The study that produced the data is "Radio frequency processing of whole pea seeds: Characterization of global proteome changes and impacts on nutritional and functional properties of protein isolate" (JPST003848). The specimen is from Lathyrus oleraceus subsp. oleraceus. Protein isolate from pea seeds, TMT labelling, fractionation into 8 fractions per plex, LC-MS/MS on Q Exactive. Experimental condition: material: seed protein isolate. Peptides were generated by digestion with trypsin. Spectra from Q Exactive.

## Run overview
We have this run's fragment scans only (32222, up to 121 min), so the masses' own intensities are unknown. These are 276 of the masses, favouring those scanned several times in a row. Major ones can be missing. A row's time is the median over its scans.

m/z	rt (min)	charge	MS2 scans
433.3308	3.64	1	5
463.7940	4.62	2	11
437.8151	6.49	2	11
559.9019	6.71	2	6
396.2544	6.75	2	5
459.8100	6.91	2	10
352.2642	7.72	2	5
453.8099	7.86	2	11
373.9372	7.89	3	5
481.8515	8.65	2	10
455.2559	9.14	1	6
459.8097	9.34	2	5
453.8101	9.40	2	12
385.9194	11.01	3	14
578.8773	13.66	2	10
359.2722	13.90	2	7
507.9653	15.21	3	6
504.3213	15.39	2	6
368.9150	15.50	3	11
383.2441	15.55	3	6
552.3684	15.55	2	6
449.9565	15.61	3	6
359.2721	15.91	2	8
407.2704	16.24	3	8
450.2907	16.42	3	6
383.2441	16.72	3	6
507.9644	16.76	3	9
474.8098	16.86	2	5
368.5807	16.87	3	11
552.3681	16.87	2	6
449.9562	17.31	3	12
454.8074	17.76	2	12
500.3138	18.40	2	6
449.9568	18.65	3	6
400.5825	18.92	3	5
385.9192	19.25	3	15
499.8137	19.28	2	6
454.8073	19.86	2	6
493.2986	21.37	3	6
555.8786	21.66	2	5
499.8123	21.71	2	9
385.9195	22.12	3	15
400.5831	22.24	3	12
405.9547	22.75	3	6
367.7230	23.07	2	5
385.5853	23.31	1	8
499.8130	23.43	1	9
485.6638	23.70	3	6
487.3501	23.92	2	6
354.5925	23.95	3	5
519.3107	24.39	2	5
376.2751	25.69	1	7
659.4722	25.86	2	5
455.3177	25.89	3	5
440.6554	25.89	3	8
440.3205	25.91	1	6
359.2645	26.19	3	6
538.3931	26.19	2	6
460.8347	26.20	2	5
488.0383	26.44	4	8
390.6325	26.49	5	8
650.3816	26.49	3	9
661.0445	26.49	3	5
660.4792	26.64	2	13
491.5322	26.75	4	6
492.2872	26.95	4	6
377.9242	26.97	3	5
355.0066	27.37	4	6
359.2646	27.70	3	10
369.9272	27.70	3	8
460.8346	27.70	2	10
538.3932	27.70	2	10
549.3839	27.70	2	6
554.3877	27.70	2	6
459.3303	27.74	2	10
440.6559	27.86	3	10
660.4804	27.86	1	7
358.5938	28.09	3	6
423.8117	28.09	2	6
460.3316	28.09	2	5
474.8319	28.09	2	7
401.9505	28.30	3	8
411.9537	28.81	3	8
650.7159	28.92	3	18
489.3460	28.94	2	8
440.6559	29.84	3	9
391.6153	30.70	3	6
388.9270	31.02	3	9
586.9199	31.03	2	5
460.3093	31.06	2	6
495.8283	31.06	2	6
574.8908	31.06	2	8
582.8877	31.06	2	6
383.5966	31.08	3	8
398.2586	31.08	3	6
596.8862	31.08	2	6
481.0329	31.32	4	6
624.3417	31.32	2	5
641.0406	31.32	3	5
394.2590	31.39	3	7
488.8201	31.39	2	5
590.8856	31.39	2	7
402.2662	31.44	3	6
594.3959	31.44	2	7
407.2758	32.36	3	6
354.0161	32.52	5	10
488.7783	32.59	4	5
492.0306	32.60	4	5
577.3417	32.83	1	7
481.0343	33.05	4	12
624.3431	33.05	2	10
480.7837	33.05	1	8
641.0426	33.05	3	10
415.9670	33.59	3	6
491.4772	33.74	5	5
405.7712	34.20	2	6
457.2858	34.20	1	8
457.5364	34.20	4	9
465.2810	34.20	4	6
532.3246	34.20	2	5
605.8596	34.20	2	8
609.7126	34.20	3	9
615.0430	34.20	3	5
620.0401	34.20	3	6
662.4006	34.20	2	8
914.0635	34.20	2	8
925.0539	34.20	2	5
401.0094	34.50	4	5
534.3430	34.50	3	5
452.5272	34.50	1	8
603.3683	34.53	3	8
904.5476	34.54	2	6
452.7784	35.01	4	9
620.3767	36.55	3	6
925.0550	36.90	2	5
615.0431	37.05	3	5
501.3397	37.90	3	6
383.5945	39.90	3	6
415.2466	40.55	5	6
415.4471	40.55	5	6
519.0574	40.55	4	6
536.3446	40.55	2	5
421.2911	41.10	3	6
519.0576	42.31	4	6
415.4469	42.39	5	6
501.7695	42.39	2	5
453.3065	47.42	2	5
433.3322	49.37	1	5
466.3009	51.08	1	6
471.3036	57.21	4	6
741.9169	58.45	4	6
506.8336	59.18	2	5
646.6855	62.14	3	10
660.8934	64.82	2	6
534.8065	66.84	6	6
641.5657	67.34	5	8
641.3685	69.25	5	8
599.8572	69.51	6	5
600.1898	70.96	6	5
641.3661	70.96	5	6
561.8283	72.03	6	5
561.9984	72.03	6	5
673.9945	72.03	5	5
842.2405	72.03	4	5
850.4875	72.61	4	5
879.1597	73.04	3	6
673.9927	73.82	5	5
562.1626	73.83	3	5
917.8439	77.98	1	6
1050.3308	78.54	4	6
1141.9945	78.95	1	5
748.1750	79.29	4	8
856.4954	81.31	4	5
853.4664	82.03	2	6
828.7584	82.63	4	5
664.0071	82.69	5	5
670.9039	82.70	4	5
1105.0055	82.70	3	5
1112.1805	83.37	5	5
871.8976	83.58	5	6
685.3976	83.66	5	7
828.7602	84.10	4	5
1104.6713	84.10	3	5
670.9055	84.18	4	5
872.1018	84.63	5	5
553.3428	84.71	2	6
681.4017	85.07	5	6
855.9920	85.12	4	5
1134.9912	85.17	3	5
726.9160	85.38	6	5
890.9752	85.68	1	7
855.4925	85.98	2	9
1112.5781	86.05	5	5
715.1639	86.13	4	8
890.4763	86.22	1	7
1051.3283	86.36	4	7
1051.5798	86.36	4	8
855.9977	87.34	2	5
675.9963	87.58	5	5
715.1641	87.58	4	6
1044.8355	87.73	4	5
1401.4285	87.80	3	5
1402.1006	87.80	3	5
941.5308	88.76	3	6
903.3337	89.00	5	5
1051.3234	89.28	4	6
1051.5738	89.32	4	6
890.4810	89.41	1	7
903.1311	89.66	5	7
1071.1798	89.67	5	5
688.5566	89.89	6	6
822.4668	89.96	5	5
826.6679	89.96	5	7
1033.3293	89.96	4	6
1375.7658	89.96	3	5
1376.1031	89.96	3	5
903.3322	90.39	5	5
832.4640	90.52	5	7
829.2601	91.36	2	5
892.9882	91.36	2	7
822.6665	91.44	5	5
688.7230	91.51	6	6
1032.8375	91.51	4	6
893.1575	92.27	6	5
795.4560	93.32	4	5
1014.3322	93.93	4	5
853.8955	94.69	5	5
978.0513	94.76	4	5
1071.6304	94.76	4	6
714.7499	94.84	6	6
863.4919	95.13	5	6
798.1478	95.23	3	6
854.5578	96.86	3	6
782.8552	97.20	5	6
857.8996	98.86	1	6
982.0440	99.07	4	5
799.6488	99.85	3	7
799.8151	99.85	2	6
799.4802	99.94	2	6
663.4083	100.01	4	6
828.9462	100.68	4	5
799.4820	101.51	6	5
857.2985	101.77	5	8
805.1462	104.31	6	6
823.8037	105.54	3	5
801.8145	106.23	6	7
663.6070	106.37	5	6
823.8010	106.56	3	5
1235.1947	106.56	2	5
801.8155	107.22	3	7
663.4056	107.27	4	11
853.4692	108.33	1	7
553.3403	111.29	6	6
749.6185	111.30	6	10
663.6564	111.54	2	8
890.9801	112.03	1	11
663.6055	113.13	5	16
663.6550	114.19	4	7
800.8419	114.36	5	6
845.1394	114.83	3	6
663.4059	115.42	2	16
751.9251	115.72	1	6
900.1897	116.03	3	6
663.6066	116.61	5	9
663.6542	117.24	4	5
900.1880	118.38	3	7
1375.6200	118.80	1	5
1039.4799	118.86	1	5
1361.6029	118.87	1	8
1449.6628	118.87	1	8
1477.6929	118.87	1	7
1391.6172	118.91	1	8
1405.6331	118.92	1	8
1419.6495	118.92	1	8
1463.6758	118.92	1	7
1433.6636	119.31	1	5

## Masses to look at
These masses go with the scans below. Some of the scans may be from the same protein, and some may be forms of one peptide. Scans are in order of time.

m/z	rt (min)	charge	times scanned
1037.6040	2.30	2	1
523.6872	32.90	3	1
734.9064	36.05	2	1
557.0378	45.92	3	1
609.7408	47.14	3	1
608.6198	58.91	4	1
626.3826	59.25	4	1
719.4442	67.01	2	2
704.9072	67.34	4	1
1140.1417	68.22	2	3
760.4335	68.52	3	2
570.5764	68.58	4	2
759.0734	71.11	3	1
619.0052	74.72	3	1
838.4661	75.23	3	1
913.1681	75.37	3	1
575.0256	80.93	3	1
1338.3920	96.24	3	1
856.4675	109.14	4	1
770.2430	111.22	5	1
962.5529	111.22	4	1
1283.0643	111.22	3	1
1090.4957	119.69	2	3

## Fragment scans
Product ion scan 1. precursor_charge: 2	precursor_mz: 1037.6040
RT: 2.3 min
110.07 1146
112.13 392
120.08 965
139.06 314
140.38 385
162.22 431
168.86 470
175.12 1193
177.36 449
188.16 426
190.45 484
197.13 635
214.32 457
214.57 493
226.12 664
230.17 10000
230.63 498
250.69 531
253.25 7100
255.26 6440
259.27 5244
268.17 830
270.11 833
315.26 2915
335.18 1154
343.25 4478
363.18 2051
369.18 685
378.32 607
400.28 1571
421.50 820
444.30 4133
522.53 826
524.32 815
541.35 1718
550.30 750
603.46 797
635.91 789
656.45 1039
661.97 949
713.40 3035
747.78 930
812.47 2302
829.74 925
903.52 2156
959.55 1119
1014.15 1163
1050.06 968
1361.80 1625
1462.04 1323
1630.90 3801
Putative peptide: [+229.1629]-LTPGDVFVIPAGHPVAVR
Probability: 0.99
Also possible: none in contention
Interpreted peaks: 230.17 -> tag ion; 343.25 -> b1+; 444.30 -> b2+; 1630.90 -> b14+; 713.40 -> b5+; 315.26 -> a1+; 812.47 -> b6+; 903.52 -> y9+; 363.18 -> internal PAGH; 541.35 -> b3+; 1361.80 -> y13+; 175.12 -> y1+; 110.07 -> imm. H; 959.55 -> b7+; 120.08 -> imm. F; 270.11 -> internal PGD; 268.17 -> internal PVA; 524.32 -> y5-NH3+; 369.18 -> internal PGDV; 226.12 -> internal PAG

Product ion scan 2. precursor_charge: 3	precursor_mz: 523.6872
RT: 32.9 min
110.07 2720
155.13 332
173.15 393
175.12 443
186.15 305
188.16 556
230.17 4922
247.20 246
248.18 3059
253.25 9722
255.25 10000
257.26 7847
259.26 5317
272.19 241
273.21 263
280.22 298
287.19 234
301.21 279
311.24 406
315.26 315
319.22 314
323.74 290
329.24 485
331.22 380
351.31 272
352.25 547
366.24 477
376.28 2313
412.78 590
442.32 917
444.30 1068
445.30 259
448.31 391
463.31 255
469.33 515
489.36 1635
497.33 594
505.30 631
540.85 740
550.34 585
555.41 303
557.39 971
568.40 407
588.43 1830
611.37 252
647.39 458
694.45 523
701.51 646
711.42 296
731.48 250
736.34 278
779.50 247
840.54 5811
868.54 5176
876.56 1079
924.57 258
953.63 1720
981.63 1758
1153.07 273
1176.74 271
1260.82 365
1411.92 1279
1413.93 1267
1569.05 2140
Putative peptide: [+229.1629]-K[+229.1629]SGHIVIK[+229.1629]
Probability: 0.99
Also possible: none in contention
Interpreted peaks: 840.54 -> a4+; 868.54 -> b4+; 230.17 -> tag ion; 110.07 -> imm. H; 376.28 -> y1+; 1569.05 -> prec+; 588.43 -> y3+; 981.63 -> b5+; 953.63 -> a5+; 489.36 -> y2+; 540.85 -> b6++; 701.51 -> y4+; 366.24 -> b3++; 463.31 -> internal HIVI; 731.48 -> b3+

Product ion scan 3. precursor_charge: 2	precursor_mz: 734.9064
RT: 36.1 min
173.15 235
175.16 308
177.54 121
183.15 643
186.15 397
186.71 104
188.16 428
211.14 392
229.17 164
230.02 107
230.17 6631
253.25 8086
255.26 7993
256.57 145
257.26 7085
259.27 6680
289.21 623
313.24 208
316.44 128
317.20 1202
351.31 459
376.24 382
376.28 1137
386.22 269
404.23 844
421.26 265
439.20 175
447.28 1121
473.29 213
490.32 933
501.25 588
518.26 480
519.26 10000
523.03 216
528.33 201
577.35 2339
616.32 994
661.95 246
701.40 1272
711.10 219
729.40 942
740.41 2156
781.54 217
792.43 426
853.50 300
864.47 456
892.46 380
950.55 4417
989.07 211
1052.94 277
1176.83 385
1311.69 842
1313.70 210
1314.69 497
Putative peptide: [+229.1629]-SSDPIYSNK[+229.1629]
Probability: 0.99
Also possible: none in contention
Interpreted peaks: 519.26 -> b3+; 230.17 -> tag ion; 950.55 -> y6+; 577.35 -> y3+; 740.41 -> y4+; 701.40 -> a5+; 317.20 -> b1+; 376.28 -> y1+; 616.32 -> b4+; 729.40 -> b5+; 490.32 -> y2+; 404.23 -> b2+; 289.21 -> a1+; 501.25 -> b3-H2O+; 864.47 -> a6+; 376.24 -> a2+; 892.46 -> b6+; 853.50 -> y5+; 386.22 -> b2-H2O+; 473.29 -> y2-NH3+

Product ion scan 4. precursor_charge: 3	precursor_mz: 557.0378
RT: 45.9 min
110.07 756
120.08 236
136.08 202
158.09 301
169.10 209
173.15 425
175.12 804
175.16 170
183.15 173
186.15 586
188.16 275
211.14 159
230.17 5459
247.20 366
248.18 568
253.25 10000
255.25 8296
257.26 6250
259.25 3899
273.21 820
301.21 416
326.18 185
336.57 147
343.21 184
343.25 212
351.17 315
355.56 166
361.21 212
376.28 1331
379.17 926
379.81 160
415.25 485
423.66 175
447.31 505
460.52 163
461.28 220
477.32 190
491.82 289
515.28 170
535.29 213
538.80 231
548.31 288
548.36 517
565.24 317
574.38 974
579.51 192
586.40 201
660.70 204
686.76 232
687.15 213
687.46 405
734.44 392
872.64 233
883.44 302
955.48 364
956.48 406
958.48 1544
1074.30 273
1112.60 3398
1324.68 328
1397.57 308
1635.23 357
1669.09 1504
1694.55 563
Putative peptide: [+229.1629]-ANPIK[+229.1629]LPTK[+229.1629]
Probability: 0.90
Also possible: none in contention
Interpreted peaks: 230.17 -> tag ion; 1669.09 -> prec+; 376.28 -> y1+; 574.38 -> y3+; 273.21 -> a1+; 548.36 -> b6++; 415.25 -> b2+; 301.21 -> b1+; 687.46 -> y4+; 491.82 -> b5++; 477.32 -> y2+

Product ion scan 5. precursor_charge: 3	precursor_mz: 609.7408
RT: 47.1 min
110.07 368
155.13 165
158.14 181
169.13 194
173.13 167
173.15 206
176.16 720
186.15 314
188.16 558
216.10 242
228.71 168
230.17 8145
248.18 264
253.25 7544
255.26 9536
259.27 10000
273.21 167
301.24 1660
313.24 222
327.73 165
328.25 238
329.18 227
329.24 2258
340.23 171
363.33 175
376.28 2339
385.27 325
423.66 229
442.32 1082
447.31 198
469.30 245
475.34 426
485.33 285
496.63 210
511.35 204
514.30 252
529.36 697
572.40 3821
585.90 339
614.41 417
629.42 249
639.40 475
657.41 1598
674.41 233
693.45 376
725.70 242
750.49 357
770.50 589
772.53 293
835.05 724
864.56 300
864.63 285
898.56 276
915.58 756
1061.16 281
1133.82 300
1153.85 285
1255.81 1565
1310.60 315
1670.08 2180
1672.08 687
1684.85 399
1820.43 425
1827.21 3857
Putative peptide: [+229.1629]-VISQIQK[+229.1629]PVK[+229.1629]
Probability: 0.99
Also possible: none in contention
Interpreted peaks: 230.17 -> tag ion; 1827.21 -> prec+; 572.40 -> y3+; 376.28 -> y1+; 329.24 -> b1+; 301.24 -> a1+; 657.41 -> b4+; 1255.81 -> b7+; 442.32 -> b2+; 529.36 -> b3+; 770.50 -> b5+; 639.40 -> b4-H2O+; 475.34 -> y2+; 693.45 -> y8++; 585.90 -> y6++; 898.56 -> b6+; 629.42 -> a4+; 329.18 -> internal ISQ; 511.35 -> b3-H2O+

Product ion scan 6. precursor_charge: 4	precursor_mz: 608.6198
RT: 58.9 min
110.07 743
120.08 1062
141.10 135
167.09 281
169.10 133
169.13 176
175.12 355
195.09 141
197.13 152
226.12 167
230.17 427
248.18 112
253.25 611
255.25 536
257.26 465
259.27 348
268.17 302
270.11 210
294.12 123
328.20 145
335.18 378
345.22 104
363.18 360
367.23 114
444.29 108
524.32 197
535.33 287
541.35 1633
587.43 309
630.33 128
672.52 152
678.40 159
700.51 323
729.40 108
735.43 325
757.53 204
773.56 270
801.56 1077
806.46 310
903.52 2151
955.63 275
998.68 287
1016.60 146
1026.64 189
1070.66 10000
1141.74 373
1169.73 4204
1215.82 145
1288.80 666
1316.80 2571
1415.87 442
Against scan 1, the neutral mass is about 357.26 Da heavier. The peaks in common include that scan's y1+ and y9+. Shifted by that mass: that scan's b1+ to 700.51 (b2+ here), b2+ to 801.56 (b3+ here), b5+ to 1070.66 (b6+ here), b6+ to 1169.73 (b7+ here), b7+ to 1316.80 (b8+ here).
Putative peptide: [+229.1629]-K[+229.1629]LTPGDVFVIPAGHPVAVR
Probability: 0.99
Also possible: none in contention
Interpreted peaks: 1070.66 -> b6+; 1169.73 -> b7+; 1316.80 -> b8+; 903.52 -> y9+; 541.35 -> y5+; 801.56 -> b3+; 120.08 -> imm. F; 110.07 -> imm. H; 1288.80 -> a8+; 1415.87 -> b9+; 230.17 -> tag ion; 363.18 -> internal PAGH; 175.12 -> y1+; 735.43 -> y7+; 700.51 -> b2+; 806.46 -> y8+; 587.43 -> b1+; 268.17 -> internal PVA; 167.09 -> internal GH-CO; 955.63 -> b5+; 773.56 -> a3+; 270.11 -> internal PGD; 524.32 -> y5-NH3+; 169.13 -> internal PV-CO; 226.12 -> internal PAG; 678.40 -> y6+; 672.52 -> a2+; 197.13 -> internal PV; 1016.60 -> y10+; 328.20 -> y3-NH3+; 195.09 -> internal GH; 141.10 -> internal PA-CO; 169.10 -> internal PA; 367.23 -> internal PVAV; 444.29 -> y4+; 345.22 -> y3+

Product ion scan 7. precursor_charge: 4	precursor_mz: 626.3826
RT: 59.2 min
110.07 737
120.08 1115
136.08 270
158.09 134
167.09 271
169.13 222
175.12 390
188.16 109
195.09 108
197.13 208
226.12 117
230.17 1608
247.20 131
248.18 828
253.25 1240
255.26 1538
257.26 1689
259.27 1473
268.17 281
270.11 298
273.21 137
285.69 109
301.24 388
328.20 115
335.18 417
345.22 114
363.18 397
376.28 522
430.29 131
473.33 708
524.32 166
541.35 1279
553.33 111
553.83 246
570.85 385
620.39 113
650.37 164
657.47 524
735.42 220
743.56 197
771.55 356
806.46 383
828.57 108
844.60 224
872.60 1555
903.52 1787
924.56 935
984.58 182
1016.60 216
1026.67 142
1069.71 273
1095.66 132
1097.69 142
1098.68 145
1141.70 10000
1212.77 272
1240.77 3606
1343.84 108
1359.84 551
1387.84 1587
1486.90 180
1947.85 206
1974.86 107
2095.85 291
Against scan 6, the neutral mass is about 71.05 Da heavier. Recurring here: scan 6's y1+, y3+, y5+, y7+, y8+, y9+ and y10+. Moved by the same mass: that scan's b2+ to 771.55 (b3+ here), b3+ to 872.60 (b4+ here), b5+ to 1026.67 (b6+ here), b6+ to 1141.70 (b7+ here), b7+ to 1240.77 (b8+ here).
Putative peptide: [+229.1629]-AK[+229.1629]LTPGDVFVIPAGHPVAVR
Probability: 0.99
Also possible: none in contention
Interpreted peaks: 1141.70 -> b7+; 1240.77 -> b8+; 903.52 -> y9+; 230.17 -> tag ion; 1387.84 -> b9+; 872.60 -> b4+; 541.35 -> y5+; 120.08 -> imm. F; 110.07 -> imm. H; 1359.84 -> a9+; 363.18 -> internal PAGH; 175.12 -> y1+; 806.46 -> y8+; 771.55 -> b3+; 270.11 -> internal PGD; 268.17 -> internal PVA; 1212.77 -> a8+; 167.09 -> internal GH-CO; 844.60 -> a4+; 169.13 -> internal PV-CO; 735.42 -> y7+; 1016.60 -> y10+; 197.13 -> internal PV; 743.56 -> a3+; 1486.90 -> b10+; 524.32 -> y5-NH3+; 1026.67 -> b6+; 273.21 -> a1+; 158.09 -> y1-NH3+; 226.12 -> internal PAG; 328.20 -> y3-NH3+; 345.22 -> y3+; 195.09 -> internal GH

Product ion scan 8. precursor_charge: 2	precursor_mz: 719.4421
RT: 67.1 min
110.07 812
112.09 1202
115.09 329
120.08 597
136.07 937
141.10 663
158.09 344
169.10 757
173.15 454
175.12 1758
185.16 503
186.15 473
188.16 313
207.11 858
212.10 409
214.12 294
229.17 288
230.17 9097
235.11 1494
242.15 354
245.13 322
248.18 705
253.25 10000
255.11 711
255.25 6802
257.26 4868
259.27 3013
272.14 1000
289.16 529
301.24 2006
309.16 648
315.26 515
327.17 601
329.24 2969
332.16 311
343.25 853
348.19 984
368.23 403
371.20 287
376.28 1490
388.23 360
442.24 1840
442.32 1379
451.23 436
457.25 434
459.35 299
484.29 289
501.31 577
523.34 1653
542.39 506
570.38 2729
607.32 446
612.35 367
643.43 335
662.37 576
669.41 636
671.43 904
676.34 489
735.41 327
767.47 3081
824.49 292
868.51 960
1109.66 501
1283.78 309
Putative peptide: [+229.1629]-VLQTPFFK[+229.1629]
Probability: 0.90
Also possible: none in contention
Interpreted peaks: 230.17 -> tag ion; 767.47 -> y4+; 329.24 -> b1+; 570.38 -> b3+; 301.24 -> a1+; 523.34 -> y2+; 376.28 -> y1+; 442.32 -> b2+; 868.51 -> y5+; 671.43 -> b4+; 309.16 -> internal QTP-H2O; 327.17 -> internal QTP; 120.08 -> imm. F; 542.39 -> a3+; 1109.66 -> y7+; 643.43 -> a4+

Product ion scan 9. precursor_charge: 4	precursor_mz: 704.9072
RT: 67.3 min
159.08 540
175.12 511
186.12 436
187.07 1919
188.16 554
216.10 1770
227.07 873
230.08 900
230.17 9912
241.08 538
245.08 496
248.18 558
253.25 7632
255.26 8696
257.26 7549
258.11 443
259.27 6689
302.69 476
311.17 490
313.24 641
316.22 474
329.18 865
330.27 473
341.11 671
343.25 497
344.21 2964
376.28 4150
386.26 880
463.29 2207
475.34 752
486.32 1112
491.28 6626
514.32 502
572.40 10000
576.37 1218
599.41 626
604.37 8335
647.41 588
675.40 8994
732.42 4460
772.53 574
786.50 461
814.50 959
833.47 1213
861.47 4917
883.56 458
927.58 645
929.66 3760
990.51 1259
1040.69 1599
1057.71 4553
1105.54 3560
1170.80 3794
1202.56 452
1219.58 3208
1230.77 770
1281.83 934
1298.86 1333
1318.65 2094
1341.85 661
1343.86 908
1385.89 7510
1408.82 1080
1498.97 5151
Compared with scan 5, this peptide measures about 989.40 Da heavier. Shared peaks include scan 5's y1+, y2+ and y3+. Shifted by that mass: scan 5's b1+ to 1318.65 (b10+ here).
Putative peptide: [+229.1629]-NFLAGEEDNVISQIQK[+229.1629]PVK[+229.1629]
Probability: 0.99
Also possible: none in contention
Interpreted peaks: 572.40 -> y3+; 230.17 -> tag ion; 675.40 -> b4+; 604.37 -> b3+; 1385.89 -> y8+; 491.28 -> b2+; 1498.97 -> y9+; 861.47 -> b6+; 1057.71 -> y5+; 732.42 -> b5+; 376.28 -> y1+; 1170.80 -> y6+; 929.66 -> y4+; 1105.54 -> b8+; 1219.58 -> b9+; 344.21 -> b1+; 463.29 -> a2+; 1318.65 -> b10+; 187.07 -> internal GE; 216.10 -> internal SQ; 1040.69 -> y5-NH3+; 1298.86 -> y7+; 990.51 -> b7+; 576.37 -> a3+; 833.47 -> a6+; 486.32 -> internal QK[+229.1629]; 1281.83 -> y7-NH3+; 230.08 -> internal DN; 227.07 -> internal ED-H2O; 329.18 -> internal ISQ; 475.34 -> y2+; 599.41 -> internal IQK[+229.1629]; 647.41 -> a4+; 159.08 -> internal GE-CO; 245.08 -> internal ED; 311.17 -> internal ISQ-H2O; 316.22 -> a1+; 258.11 -> internal AGE

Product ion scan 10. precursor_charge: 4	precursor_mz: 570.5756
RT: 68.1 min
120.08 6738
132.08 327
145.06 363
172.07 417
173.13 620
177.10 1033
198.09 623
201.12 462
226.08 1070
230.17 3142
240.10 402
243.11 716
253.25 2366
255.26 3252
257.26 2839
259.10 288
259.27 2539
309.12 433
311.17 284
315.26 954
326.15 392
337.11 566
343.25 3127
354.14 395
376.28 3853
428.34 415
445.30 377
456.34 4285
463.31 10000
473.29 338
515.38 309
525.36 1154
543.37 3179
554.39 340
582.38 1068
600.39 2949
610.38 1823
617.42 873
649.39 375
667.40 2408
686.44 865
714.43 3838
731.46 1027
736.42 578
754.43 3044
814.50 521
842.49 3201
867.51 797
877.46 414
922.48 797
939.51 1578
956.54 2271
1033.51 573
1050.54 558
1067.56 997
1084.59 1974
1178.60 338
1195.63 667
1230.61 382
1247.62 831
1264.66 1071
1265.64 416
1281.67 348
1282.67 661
Putative peptide: [+229.1629]-LLSGNQNQQSILSGFSK[+229.1629]
Probability: 0.99
Also possible: none in contention
Interpreted peaks: 463.31 -> y2+; 120.08 -> imm. F; 456.34 -> b2+; 376.28 -> y1+; 714.43 -> b5+; 842.49 -> b6+; 543.37 -> b3+; 230.17 -> tag ion; 343.25 -> b1+; 754.43 -> y5+; 600.39 -> b4+; 667.40 -> y4+; 956.54 -> b7+; 1084.59 -> b8+; 610.38 -> y3+; 939.51 -> b7-NH3+; 525.36 -> b3-H2O+; 582.38 -> b4-H2O+; 1067.56 -> b8-NH3+; 315.26 -> a1+; 686.44 -> a5+; 867.51 -> y6+; 243.11 -> internal NQ; 1195.63 -> b9-NH3+; 173.13 -> internal LS-CO; 736.42 -> y5-H2O+; 814.50 -> a6+; 201.12 -> internal LS; 172.07 -> internal GN; 428.34 -> a2+; 445.30 -> y2-H2O+; 649.39 -> y4-H2O+; 145.06 -> internal SG; 1281.67 -> b10-H2O+; 515.38 -> a3+; 259.10 -> internal SGN

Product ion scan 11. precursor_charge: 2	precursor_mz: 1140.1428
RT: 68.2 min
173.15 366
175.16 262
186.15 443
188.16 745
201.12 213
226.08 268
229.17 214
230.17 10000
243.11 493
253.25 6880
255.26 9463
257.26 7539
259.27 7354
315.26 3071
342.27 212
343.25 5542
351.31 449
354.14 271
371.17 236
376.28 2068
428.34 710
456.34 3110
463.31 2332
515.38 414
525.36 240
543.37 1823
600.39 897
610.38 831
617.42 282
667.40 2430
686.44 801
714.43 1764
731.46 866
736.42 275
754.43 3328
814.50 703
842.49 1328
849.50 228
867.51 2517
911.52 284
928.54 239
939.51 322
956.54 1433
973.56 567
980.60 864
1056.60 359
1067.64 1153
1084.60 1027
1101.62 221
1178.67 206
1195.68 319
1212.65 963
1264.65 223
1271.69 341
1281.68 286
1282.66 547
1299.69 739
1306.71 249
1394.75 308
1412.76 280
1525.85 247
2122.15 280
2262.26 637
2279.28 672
Same neutral mass as scan 10, in a different charge state and at about the same time. The peaks in common include scan 10's b7+, b8+, y1+, y2+, y3+, y4+, y5+ and y6+.
Putative peptide: [+229.1629]-LLSGNQNQQSILSGFSK[+229.1629]
Probability: 0.99
Also possible: none in contention
Interpreted peaks: 230.17 -> tag ion; 343.25 -> b1+; 754.43 -> y5+; 456.34 -> b2+; 315.26 -> a1+; 867.51 -> y6+; 667.40 -> y4+; 463.31 -> y2+; 376.28 -> y1+; 543.37 -> b3+; 714.43 -> b5+; 956.54 -> b7+; 842.49 -> b6+; 1067.64 -> y8+; 1084.60 -> b8+; 1212.65 -> b9+; 600.39 -> b4+; 980.60 -> y7+; 610.38 -> y3+; 686.44 -> a5+; 1299.69 -> b10+; 428.34 -> a2+; 814.50 -> a6+; 2279.28 -> prec+; 1282.66 -> b10-NH3+; 243.11 -> internal NQ; 515.38 -> a3+; 1056.60 -> a8+; 1271.69 -> a10+; 939.51 -> b7-NH3+; 1195.68 -> y9+; 1394.75 -> b11-H2O+; 1281.68 -> b10-H2O+; 1412.76 -> b11+; 736.42 -> y5-H2O+; 1306.71 -> y10-NH3+; 1525.85 -> b12+; 525.36 -> b3-H2O+; 928.54 -> a7+; 371.17 -> internal QNQ; 849.50 -> y6-H2O+; 201.12 -> internal LS; 1178.67 -> y9-NH3+

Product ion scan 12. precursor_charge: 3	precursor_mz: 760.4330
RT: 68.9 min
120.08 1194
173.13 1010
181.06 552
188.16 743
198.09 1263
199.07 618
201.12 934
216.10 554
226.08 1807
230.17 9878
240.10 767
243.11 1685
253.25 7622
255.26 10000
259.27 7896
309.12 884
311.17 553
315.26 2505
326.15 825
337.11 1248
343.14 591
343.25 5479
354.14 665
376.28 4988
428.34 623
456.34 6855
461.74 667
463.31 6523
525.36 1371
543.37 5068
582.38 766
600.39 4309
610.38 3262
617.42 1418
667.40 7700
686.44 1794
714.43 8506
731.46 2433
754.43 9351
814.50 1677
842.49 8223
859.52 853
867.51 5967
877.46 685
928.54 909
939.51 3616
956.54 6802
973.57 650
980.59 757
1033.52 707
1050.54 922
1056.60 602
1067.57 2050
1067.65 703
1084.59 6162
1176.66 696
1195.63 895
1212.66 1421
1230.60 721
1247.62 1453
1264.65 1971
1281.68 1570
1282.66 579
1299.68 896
The same neutral mass as scan 10, at another charge. Recurring here: scan 10's b7+, b8+, y1+, y2+, y3+, y4+, y5+ and y6+.
Putative peptide: [+229.1629]-LLSGNQNQQSILSGFSK[+229.1629]
Probability: 0.99
Also possible: none in contention
Interpreted peaks: 230.17 -> tag ion; 754.43 -> y5+; 714.43 -> b5+; 842.49 -> b6+; 667.40 -> y4+; 456.34 -> b2+; 956.54 -> b7+; 463.31 -> y2+; 1084.59 -> b8+; 867.51 -> y6+; 343.25 -> b1+; 543.37 -> b3+; 376.28 -> y1+; 600.39 -> b4+; 939.51 -> b7-NH3+; 610.38 -> y3+; 315.26 -> a1+; 1067.57 -> b8-NH3+; 686.44 -> a5+; 243.11 -> internal NQ; 814.50 -> a6+; 1281.68 -> b10-H2O+; 1212.66 -> b9+; 525.36 -> b3-H2O+; 198.09 -> internal QS-H2O; 120.08 -> imm. F; 173.13 -> internal LS-CO; 201.12 -> internal LS; 928.54 -> a7+; 1299.68 -> b10+; 1195.63 -> b9-NH3+; 582.38 -> b4-H2O+; 980.59 -> y7+; 428.34 -> a2+; 1056.60 -> a8+; 1282.66 -> b10-NH3+; 216.10 -> internal QS

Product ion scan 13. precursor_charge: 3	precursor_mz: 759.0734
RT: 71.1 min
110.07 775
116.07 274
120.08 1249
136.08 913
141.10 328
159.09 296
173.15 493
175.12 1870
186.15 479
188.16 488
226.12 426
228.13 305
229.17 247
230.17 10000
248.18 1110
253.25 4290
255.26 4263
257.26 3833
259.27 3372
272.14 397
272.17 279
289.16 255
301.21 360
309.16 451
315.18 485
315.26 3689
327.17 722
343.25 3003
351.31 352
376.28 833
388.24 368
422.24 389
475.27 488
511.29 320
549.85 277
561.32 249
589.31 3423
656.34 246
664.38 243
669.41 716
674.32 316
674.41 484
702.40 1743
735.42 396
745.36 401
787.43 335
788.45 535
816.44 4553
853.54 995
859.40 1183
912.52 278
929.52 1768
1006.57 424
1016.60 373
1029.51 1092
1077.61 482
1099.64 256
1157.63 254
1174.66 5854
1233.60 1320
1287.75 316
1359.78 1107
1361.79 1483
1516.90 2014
Putative peptide: [+229.1629]-ASSNLNLLGFGINAE[+14.0157]NNQR
Probability: 0.80
Also possible: none of these, 0.20
Interpreted peaks: 230.17 -> tag ion; 816.44 -> b6+; 589.31 -> b4+; 175.12 -> y1+; 929.52 -> b7+; 702.40 -> b5+; 1233.60 -> y11+; 120.08 -> imm. F; 859.40 -> y7+; 1029.51 -> y9+; 788.45 -> a6+; 475.27 -> b3+; 674.41 -> a5+; 745.36 -> y6+; 388.24 -> b2+; 301.21 -> b1+; 674.32 -> y5+; 1099.64 -> b9+; 561.32 -> a4+

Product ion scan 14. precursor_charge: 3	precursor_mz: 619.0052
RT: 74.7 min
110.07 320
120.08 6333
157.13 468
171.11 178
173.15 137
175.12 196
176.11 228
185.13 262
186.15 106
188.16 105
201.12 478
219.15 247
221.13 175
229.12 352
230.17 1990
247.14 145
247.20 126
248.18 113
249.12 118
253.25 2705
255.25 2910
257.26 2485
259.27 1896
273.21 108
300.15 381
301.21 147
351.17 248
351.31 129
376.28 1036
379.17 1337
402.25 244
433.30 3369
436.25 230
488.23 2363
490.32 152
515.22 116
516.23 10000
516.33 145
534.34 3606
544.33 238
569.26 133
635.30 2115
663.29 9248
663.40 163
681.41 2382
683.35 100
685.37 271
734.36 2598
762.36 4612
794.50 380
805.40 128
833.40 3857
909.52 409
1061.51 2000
Putative peptide: [+229.1629]-C[+45.9877]HFVAIDIFTGK[+229.1629]
Probability: 0.90
Also possible: none in contention
Interpreted peaks: 516.23 -> b2+; 663.29 -> b3+; 120.08 -> imm. F; 762.36 -> b4+; 833.40 -> b5+; 534.34 -> y3+; 433.30 -> y2+; 734.36 -> a4+; 681.41 -> y4+; 488.23 -> a2+; 635.30 -> a3+; 1061.51 -> b7+; 230.17 -> tag ion; 379.17 -> b1+; 376.28 -> y1+; 201.12 -> internal ID-CO; 157.13 -> internal AI-CO; 909.52 -> y6+; 300.15 -> internal AID; 794.50 -> y5+; 229.12 -> internal ID; 110.07 -> imm. H; 185.13 -> internal AI; 351.17 -> a1+; 219.15 -> internal FV-CO; 171.11 -> internal VA; 221.13 -> internal FT-CO; 663.40 -> y4-H2O+; 516.33 -> y3-H2O+; 247.14 -> internal FV; 805.40 -> a5+; 249.12 -> internal FT

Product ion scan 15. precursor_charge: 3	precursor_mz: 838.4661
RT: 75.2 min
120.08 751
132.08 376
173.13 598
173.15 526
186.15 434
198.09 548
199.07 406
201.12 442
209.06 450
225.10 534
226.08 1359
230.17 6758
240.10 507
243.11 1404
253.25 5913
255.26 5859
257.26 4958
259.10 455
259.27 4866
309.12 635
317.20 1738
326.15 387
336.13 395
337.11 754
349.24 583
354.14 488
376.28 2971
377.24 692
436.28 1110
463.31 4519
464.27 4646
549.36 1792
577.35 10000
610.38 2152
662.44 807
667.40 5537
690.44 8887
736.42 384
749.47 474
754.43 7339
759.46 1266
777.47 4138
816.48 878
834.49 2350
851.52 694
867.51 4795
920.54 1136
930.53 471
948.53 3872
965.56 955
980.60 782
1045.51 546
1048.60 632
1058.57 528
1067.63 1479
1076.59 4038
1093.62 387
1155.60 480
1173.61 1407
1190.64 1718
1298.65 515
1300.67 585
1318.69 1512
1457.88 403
Relative to scan 12, this peptide measures about 234.10 Da heavier. Shared peaks include scan 12's y1+, y2+, y3+, y4+, y5+, y6+ and y7+. Moved by the same mass: scan 12's b1+ to 577.35 (b3+ here), b2+ to 690.44 (b4+ here), b3+ to 777.47 (b5+ here), b4+ to 834.49 (b6+ here), b5+ to 948.53 (b7+ here).
Putative peptide: [+229.1629]-SFLLSGNQNQQSILSGFSK[+229.1629]
Probability: 0.99
Also possible: none in contention
Interpreted peaks: 577.35 -> b3+; 690.44 -> b4+; 754.43 -> y5+; 230.17 -> tag ion; 667.40 -> y4+; 867.51 -> y6+; 464.27 -> b2+; 463.31 -> y2+; 777.47 -> b5+; 1076.59 -> b8+; 948.53 -> b7+; 376.28 -> y1+; 834.49 -> b6+; 610.38 -> y3+; 549.36 -> a3+; 317.20 -> b1+; 1190.64 -> b9+; 1318.69 -> b10+; 1067.63 -> y8+; 1173.61 -> b9-NH3+; 243.11 -> internal NQ; 759.46 -> b5-H2O+; 920.54 -> a7+; 436.28 -> a2+; 816.48 -> b6-H2O+; 662.44 -> a4+; 980.60 -> y7+; 120.08 -> imm. F; 1048.60 -> a8+; 173.13 -> internal LS-CO; 749.47 -> a5+; 930.53 -> b7-H2O+; 259.10 -> internal SGN; 201.12 -> internal LS; 736.42 -> y5-H2O+

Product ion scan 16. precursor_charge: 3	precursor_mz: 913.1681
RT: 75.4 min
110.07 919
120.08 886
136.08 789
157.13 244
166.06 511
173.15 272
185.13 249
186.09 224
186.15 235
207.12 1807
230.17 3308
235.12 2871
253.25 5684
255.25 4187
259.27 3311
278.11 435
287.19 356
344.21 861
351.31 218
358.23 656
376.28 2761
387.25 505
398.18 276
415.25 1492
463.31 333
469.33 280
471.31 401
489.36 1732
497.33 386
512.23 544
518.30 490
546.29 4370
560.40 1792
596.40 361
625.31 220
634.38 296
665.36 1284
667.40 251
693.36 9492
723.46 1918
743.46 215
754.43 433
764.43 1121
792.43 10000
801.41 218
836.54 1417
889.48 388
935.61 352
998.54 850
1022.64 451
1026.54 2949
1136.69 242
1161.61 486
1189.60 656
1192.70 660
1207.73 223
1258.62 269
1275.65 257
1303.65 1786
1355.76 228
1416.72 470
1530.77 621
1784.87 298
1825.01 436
Putative peptide: [+229.1629]-NAMFVPHYNLNANSVIYALK[+229.1629]
Probability: 0.75
Also possible: none of these, 0.25
Interpreted peaks: 792.43 -> b5+; 693.36 -> b4+; 546.29 -> b3+; 230.17 -> tag ion; 1026.54 -> b7+; 235.12 -> internal PH; 376.28 -> y1+; 723.46 -> y4+; 207.12 -> internal PH-CO; 560.40 -> y3+; 1303.65 -> b9+; 489.36 -> y2+; 415.25 -> b2+; 836.54 -> y5+; 665.36 -> a4+; 764.43 -> a5+; 110.07 -> imm. H; 120.08 -> imm. F; 344.21 -> b1+; 998.54 -> a7+; 136.08 -> imm. Y; 1189.60 -> b8+; 1530.77 -> b11+; 512.23 -> internal PHYN; 387.25 -> a2+; 518.30 -> a3+; 1161.61 -> a8+; 1416.72 -> b10+; 1022.64 -> y7+; 278.11 -> internal YN; 889.48 -> b6+; 935.61 -> y6+; 1784.87 -> b14-H2O+; 398.18 -> internal PHY; 1275.65 -> a9+; 185.13 -> internal AL; 157.13 -> internal AL-CO; 1136.69 -> y8+; 186.09 -> internal NA; 1207.73 -> y9+; 625.31 -> internal PHYNL; 801.41 -> b12++

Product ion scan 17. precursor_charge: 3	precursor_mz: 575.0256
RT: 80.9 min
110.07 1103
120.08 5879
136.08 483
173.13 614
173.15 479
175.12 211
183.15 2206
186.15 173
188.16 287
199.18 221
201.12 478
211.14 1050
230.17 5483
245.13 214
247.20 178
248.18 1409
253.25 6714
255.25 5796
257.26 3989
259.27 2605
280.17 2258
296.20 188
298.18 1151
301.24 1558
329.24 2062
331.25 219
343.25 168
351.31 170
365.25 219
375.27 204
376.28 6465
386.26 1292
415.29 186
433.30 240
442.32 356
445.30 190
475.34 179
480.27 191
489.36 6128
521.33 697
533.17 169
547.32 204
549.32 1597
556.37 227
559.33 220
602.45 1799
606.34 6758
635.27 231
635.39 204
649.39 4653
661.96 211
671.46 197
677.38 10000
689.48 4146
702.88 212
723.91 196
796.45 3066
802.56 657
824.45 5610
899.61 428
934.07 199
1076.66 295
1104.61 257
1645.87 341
Putative peptide: [+229.1629]-VGYGAFPLSLIK[+229.1629]
Probability: 0.99
Also possible: none in contention
Interpreted peaks: 677.38 -> b5+; 606.34 -> b4+; 376.28 -> y1+; 489.36 -> y2+; 120.08 -> imm. F; 824.45 -> b6+; 230.17 -> tag ion; 649.39 -> a5+; 689.48 -> y4+; 796.45 -> a6+; 280.17 -> internal PLS-H2O; 183.15 -> internal PL-CO; 329.24 -> b1+; 602.45 -> y3+; 549.32 -> b3+; 301.24 -> a1+; 386.26 -> b2+; 298.18 -> internal PLS; 211.14 -> internal PL; 521.33 -> a3+; 802.56 -> y5+; 173.13 -> internal LS-CO; 136.08 -> imm. Y; 201.12 -> internal LS; 899.61 -> y6+; 245.13 -> internal FP; 671.46 -> y4-H2O+

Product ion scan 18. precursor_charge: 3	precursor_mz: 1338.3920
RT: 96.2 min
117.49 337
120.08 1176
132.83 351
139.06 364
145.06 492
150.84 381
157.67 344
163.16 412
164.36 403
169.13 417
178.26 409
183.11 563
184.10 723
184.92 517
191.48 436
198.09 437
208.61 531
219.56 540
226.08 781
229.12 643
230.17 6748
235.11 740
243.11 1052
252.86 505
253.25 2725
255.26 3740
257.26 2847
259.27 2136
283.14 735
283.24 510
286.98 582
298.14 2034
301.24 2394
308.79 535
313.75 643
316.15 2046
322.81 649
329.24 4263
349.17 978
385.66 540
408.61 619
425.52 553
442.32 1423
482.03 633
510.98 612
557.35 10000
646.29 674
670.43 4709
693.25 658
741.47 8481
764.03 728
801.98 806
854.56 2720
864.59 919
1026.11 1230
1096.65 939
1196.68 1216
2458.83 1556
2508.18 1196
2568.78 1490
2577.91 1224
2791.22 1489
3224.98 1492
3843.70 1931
Putative peptide: [+229.1629]-EVVISIDPYEVFQDAEWALLIGAK[+229.1629]PRGPGVER picked at isotope +1
Probability: 0.45
Also possible: [+229.1629]-EVVISIDPYEVFQ[+0.9840]DAEWALLIGAK[+229.1629]PRGPGVER, 0.10; none of these, 0.45
The 1 Da shift has two readings: isotope or deamidation.
Interpreted peaks (best match): 557.35 -> b3+; 230.17 -> tag ion; 670.43 -> b4+; 1196.68 -> y20++; 120.08 -> imm. F

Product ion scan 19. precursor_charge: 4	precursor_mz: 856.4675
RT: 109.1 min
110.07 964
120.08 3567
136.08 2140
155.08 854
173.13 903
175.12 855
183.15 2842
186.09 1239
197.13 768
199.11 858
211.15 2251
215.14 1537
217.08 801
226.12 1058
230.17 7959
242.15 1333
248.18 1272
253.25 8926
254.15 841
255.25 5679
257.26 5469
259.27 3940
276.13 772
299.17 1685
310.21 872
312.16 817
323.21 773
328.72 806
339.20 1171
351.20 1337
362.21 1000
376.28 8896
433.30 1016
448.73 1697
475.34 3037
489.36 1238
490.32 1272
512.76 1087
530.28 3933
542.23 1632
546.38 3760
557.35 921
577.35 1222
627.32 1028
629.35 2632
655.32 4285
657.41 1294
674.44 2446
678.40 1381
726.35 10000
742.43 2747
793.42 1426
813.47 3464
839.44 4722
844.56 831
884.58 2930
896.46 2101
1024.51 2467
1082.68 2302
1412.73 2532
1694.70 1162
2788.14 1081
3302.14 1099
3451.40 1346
Putative peptide: [+229.1629]-C[+45.9877]YIALGQLQFVISEINDSAPTPLQAVK[+229.1629]
Probability: 0.90
Also possible: none in contention
Interpreted peaks: 726.35 -> b4+; 376.28 -> y1+; 230.17 -> tag ion; 839.44 -> b5+; 655.32 -> b3+; 546.38 -> y3+; 120.08 -> imm. F; 475.34 -> y2+; 884.58 -> y6+; 183.15 -> internal PL-CO; 1412.73 -> b10+; 1024.51 -> b7+; 674.44 -> y4+; 1082.68 -> y8+; 211.15 -> internal PL; 136.08 -> imm. Y; 896.46 -> b6+; 299.17 -> internal LGQ; 542.23 -> b2+; 242.15 -> internal QL; 657.41 -> y4-NH3+; 186.09 -> internal GQ; 339.20 -> internal PLQ; 627.32 -> a3+; 199.11 -> internal PT; 217.08 -> internal SE; 276.13 -> internal QF

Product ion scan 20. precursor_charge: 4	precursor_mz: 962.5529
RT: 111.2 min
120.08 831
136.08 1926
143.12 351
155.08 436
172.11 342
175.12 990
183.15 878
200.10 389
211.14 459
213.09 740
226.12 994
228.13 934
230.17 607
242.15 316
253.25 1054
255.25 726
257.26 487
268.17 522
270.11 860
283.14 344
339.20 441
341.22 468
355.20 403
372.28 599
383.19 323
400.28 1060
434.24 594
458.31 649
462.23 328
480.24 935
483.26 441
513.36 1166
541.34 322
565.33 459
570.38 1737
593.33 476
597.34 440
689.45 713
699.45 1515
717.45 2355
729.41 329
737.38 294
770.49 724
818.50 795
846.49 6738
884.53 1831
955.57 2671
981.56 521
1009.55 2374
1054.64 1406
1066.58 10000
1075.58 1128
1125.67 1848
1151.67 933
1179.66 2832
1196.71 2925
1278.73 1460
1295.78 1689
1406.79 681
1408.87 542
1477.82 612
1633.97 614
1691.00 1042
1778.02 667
Putative peptide: [+229.1629]-GILGFEYGIVQAPLGPDISGPQLVAAVANAGALGLLR
Probability: 0.99
Also possible: none in contention
Interpreted peaks: 1066.58 -> b8+; 846.49 -> b6+; 1196.71 -> y13+; 1179.66 -> b9+; 955.57 -> y10+; 1009.55 -> b7+; 717.45 -> b5+; 136.08 -> imm. Y; 1125.67 -> y12+; 884.53 -> y9+; 570.38 -> b4+; 1295.78 -> y14+; 699.45 -> y7+; 1278.73 -> b10+; 1054.64 -> y11+; 513.36 -> b3+; 400.28 -> b2+; 1691.00 -> y18+; 226.12 -> internal PQ; 175.12 -> y1+; 480.24 -> internal PLGPD; 228.13 -> internal VQ; 1151.67 -> a9+; 183.15 -> internal PL-CO; 270.11 -> internal GPD; 120.08 -> imm. F; 818.50 -> a6+; 213.09 -> internal PD; 770.49 -> y8+; 689.45 -> a5+; 1406.79 -> b11+; 1778.02 -> y19+; 458.31 -> y4+; 1633.97 -> y17+; 1477.82 -> b12+; 230.17 -> tag ion; 372.28 -> a2+; 1408.87 -> y15+; 268.17 -> internal PLG; 981.56 -> a7+; 593.33 -> internal PLGPDI; 341.22 -> internal IVQ; 211.14 -> internal PL; 339.20 -> internal PQL; 155.08 -> internal GP; 355.20 -> internal ISGP; 200.10 -> internal QA; 283.14 -> internal GPQ; 172.11 -> internal QA-CO; 383.19 -> internal LGPD; 242.15 -> internal QL

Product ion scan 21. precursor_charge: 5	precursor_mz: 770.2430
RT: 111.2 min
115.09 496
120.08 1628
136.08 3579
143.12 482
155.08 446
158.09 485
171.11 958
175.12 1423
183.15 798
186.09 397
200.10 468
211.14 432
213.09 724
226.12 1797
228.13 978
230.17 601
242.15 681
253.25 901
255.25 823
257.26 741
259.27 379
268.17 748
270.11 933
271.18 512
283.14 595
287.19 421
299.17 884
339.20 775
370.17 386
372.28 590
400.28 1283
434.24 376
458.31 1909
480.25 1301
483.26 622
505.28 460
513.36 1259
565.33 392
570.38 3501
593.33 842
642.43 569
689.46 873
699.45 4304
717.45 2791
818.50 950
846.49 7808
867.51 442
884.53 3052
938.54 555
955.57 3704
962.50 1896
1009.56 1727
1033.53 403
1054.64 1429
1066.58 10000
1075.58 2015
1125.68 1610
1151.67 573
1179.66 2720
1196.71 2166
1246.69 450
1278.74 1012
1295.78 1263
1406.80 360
The same neutral mass as scan 20, at another charge and at about the same time. The peaks in common include scan 20's y4+, y7+, y9+, y10+, y11+, y12+, y13+ and y14+.
Putative peptide: [+229.1629]-GILGFEYGIVQAPLGPDISGPQLVAAVANAGALGLLR
Probability: 0.99
Also possible: none in contention
Interpreted peaks: 1066.58 -> b8+; 846.49 -> b6+; 699.45 -> y7+; 955.57 -> y10+; 136.08 -> imm. Y; 570.38 -> b4+; 884.53 -> y9+; 717.45 -> b5+; 1179.66 -> b9+; 1196.71 -> y13+; 458.31 -> y4+; 226.12 -> internal PQ; 1009.56 -> b7+; 120.08 -> imm. F; 1125.68 -> y12+; 1054.64 -> y11+; 175.12 -> y1+; 480.25 -> internal PLGPD; 400.28 -> b2+; 1295.78 -> y14+; 513.36 -> b3+; 1278.74 -> b10+; 228.13 -> internal VQ; 171.11 -> internal LG; 818.50 -> a6+; 270.11 -> internal GPD; 299.17 -> internal VQA; 689.46 -> a5+; 593.33 -> internal PLGPDI; 183.15 -> internal PL-CO; 339.20 -> internal PQL; 268.17 -> internal PLG; 213.09 -> internal PD; 242.15 -> internal QL; 230.17 -> tag ion; 283.14 -> internal GPQ; 372.28 -> a2+; 1151.67 -> a9+; 642.43 -> y6+; 938.54 -> y10-NH3+; 271.18 -> y2-NH3+; 158.09 -> y1-NH3+; 143.12 -> internal LG-CO; 200.10 -> internal QA; 155.08 -> internal GP; 867.51 -> y9-NH3+; 211.14 -> internal PL; 287.19 -> b1+; 186.09 -> internal AN; 370.17 -> internal SGPQ; 1406.80 -> b11+

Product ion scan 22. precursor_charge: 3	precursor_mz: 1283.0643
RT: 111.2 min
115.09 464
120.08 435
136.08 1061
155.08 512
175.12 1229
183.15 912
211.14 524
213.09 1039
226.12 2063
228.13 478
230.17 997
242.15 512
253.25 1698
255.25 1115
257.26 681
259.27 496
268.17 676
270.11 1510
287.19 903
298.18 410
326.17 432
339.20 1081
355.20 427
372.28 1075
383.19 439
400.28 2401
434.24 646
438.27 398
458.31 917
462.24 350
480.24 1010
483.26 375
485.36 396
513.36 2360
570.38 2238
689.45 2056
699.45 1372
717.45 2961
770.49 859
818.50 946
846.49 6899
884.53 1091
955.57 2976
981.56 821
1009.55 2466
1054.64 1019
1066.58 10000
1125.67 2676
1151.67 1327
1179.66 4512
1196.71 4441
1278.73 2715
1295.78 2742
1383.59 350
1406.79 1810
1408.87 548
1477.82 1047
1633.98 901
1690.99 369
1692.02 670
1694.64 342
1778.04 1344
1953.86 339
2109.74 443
Same neutral mass as scan 21, at another charge and at about the same time. Shared peaks include scan 21's y4+, y7+, y9+, y10+, y11+, y12+, y13+ and y14+.
Putative peptide: [+229.1629]-GILGFEYGIVQAPLGPDISGPQLVAAVANAGALGLLR
Probability: 0.99
Also possible: none in contention
Interpreted peaks: 1066.58 -> b8+; 846.49 -> b6+; 1179.66 -> b9+; 1196.71 -> y13+; 955.57 -> y10+; 717.45 -> b5+; 1295.78 -> y14+; 1278.73 -> b10+; 1125.67 -> y12+; 1009.55 -> b7+; 400.28 -> b2+; 513.36 -> b3+; 570.38 -> b4+; 226.12 -> internal PQ; 689.45 -> a5+; 1406.79 -> b11+; 270.11 -> internal GPD; 699.45 -> y7+; 1778.04 -> y19+; 1151.67 -> a9+; 175.12 -> y1+; 884.53 -> y9+; 339.20 -> internal PQL; 372.28 -> a2+; 136.08 -> imm. Y; 1477.82 -> b12+; 213.09 -> internal PD; 1054.64 -> y11+; 480.24 -> internal PLGPD; 230.17 -> tag ion; 818.50 -> a6+; 458.31 -> y4+; 183.15 -> internal PL-CO; 287.19 -> b1+; 1633.98 -> y17+; 770.49 -> y8+; 981.56 -> a7+; 268.17 -> internal PLG; 1408.87 -> y15+; 211.14 -> internal PL; 242.15 -> internal QL; 155.08 -> internal GP; 228.13 -> internal VQ; 383.19 -> internal LGPD; 120.08 -> imm. F; 326.17 -> internal PDI; 355.20 -> internal ISGP; 438.27 -> internal PQLV; 485.36 -> a3+; 1690.99 -> y18+

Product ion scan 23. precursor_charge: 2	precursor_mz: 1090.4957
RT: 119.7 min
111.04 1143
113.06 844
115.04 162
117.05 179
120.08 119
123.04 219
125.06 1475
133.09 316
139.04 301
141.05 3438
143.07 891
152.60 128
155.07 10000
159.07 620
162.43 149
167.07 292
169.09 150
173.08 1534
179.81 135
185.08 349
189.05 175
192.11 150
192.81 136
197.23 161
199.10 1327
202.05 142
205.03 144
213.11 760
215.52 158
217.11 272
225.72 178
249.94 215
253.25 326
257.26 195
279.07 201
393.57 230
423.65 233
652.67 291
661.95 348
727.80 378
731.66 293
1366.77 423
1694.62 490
Putative peptide: none found

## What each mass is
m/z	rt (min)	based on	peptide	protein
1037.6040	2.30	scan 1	[+229.1629]-LTPGDVFVIPAGHPVAVR	Cupin type-1 domain-containing protein (A0A9D5AEW2)
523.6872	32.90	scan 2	[+229.1629]-K[+229.1629]SGHIVIK[+229.1629]	Eukaryotic translation initiation factor 5A (A0A9D4XAK2)
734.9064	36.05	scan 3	[+229.1629]-SSDPIYSNK[+229.1629]	Cupin type-1 domain-containing protein (A0A9D5AEW2)
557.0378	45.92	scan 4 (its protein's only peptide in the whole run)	[+229.1629]-ANPIK[+229.1629]LPTK[+229.1629]	protein disulfide-isomerase (A0A9D4X5R9) (rests on one peptide)
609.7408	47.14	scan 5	[+229.1629]-VISQIQK[+229.1629]PVK[+229.1629]	Cupin type-1 domain-containing protein (A0A9D5AEW2)
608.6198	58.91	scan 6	[+229.1629]-K[+229.1629]LTPGDVFVIPAGHPVAVR	Cupin type-1 domain-containing protein (A0A9D5AEW2)
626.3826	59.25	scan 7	[+229.1629]-AK[+229.1629]LTPGDVFVIPAGHPVAVR	Cupin type-1 domain-containing protein (A0A9D5AEW2)
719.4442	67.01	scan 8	[+229.1629]-VLQTPFFK[+229.1629]	Nitronate monooxygenase domain-containing protein (A0A9D4WTB2)
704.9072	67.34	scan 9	[+229.1629]-NFLAGEEDNVISQIQK[+229.1629]PVK[+229.1629]	Cupin type-1 domain-containing protein (A0A9D5AEW2)
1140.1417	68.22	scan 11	[+229.1629]-LLSGNQNQQSILSGFSK[+229.1629]	Cupin type-1 domain-containing protein (A0A9D5AEW2)
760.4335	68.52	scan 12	[+229.1629]-LLSGNQNQQSILSGFSK[+229.1629]	Cupin type-1 domain-containing protein (A0A9D5AEW2)
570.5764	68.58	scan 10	[+229.1629]-LLSGNQNQQSILSGFSK[+229.1629]	Cupin type-1 domain-containing protein (A0A9D5AEW2)
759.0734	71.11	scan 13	[+229.1629]-ASSNLNLLGFGINAE[+14.0157]NNQR (uncertain)	Cupin type-1 domain-containing protein (A0A9D5AEW2), if the peptide is right
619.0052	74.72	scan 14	[+229.1629]-C[+45.9877]HFVAIDIFTGK[+229.1629]	Eukaryotic translation initiation factor 5A (A0A9D4XAK2)
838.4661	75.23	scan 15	[+229.1629]-SFLLSGNQNQQSILSGFSK[+229.1629]	Cupin type-1 domain-containing protein (A0A9D5AEW2)
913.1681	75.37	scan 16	[+229.1629]-NAMFVPHYNLNANSVIYALK[+229.1629] (uncertain)	-
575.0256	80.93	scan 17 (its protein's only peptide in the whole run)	[+229.1629]-VGYGAFPLSLIK[+229.1629]	histidinol-phosphate transaminase (A0A9D5BHR9) (rests on one peptide)
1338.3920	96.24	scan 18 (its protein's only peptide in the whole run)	[+229.1629]-EVVISIDPYEVFQDAEWALLIGAK[+229.1629]PRGPGVER picked at isotope +1 (only a guess)	Malate dehydrogenase [NADP], chloroplastic (P21528), if the peptide is right (rests on one peptide)
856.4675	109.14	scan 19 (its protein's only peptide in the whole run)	[+229.1629]-C[+45.9877]YIALGQLQFVISEINDSAPTPLQAVK[+229.1629]	Coatomer subunit epsilon (A0A9D5BNB9) (rests on one peptide)
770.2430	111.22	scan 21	[+229.1629]-GILGFEYGIVQAPLGPDISGPQLVAAVANAGALGLLR	Nitronate monooxygenase domain-containing protein (A0A9D4WTB2)
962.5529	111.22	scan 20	[+229.1629]-GILGFEYGIVQAPLGPDISGPQLVAAVANAGALGLLR	Nitronate monooxygenase domain-containing protein (A0A9D4WTB2)
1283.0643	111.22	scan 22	[+229.1629]-GILGFEYGIVQAPLGPDISGPQLVAAVANAGALGLLR	Nitronate monooxygenase domain-containing protein (A0A9D4WTB2)
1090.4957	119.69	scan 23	unassigned	-

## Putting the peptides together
- Scans 1, 3, 5, 6, 7, 9, 10, 11, 12 and 15: 8 peptides of Cupin type-1 domain-containing protein (KIW84_050650, A0A9D5AEW2). These scans cover residues 161-179, 258-266, 357-376 and 396-414 of its 463 residues. Scan 13 may belong here too.
- Scans 2 and 14: 2 peptides of Eukaryotic translation initiation factor 5A (KIW84_041609, A0A9D4XAK2). These scans cover residues 29-36 and 58-69 of its 160 residues.
- Scans 8, 20, 21 and 22: 2 peptides of Nitronate monooxygenase domain-containing protein (KIW84_053655, A0A9D4WTB2). These scans cover residues 5-41 and 264-271 of its 356 residues.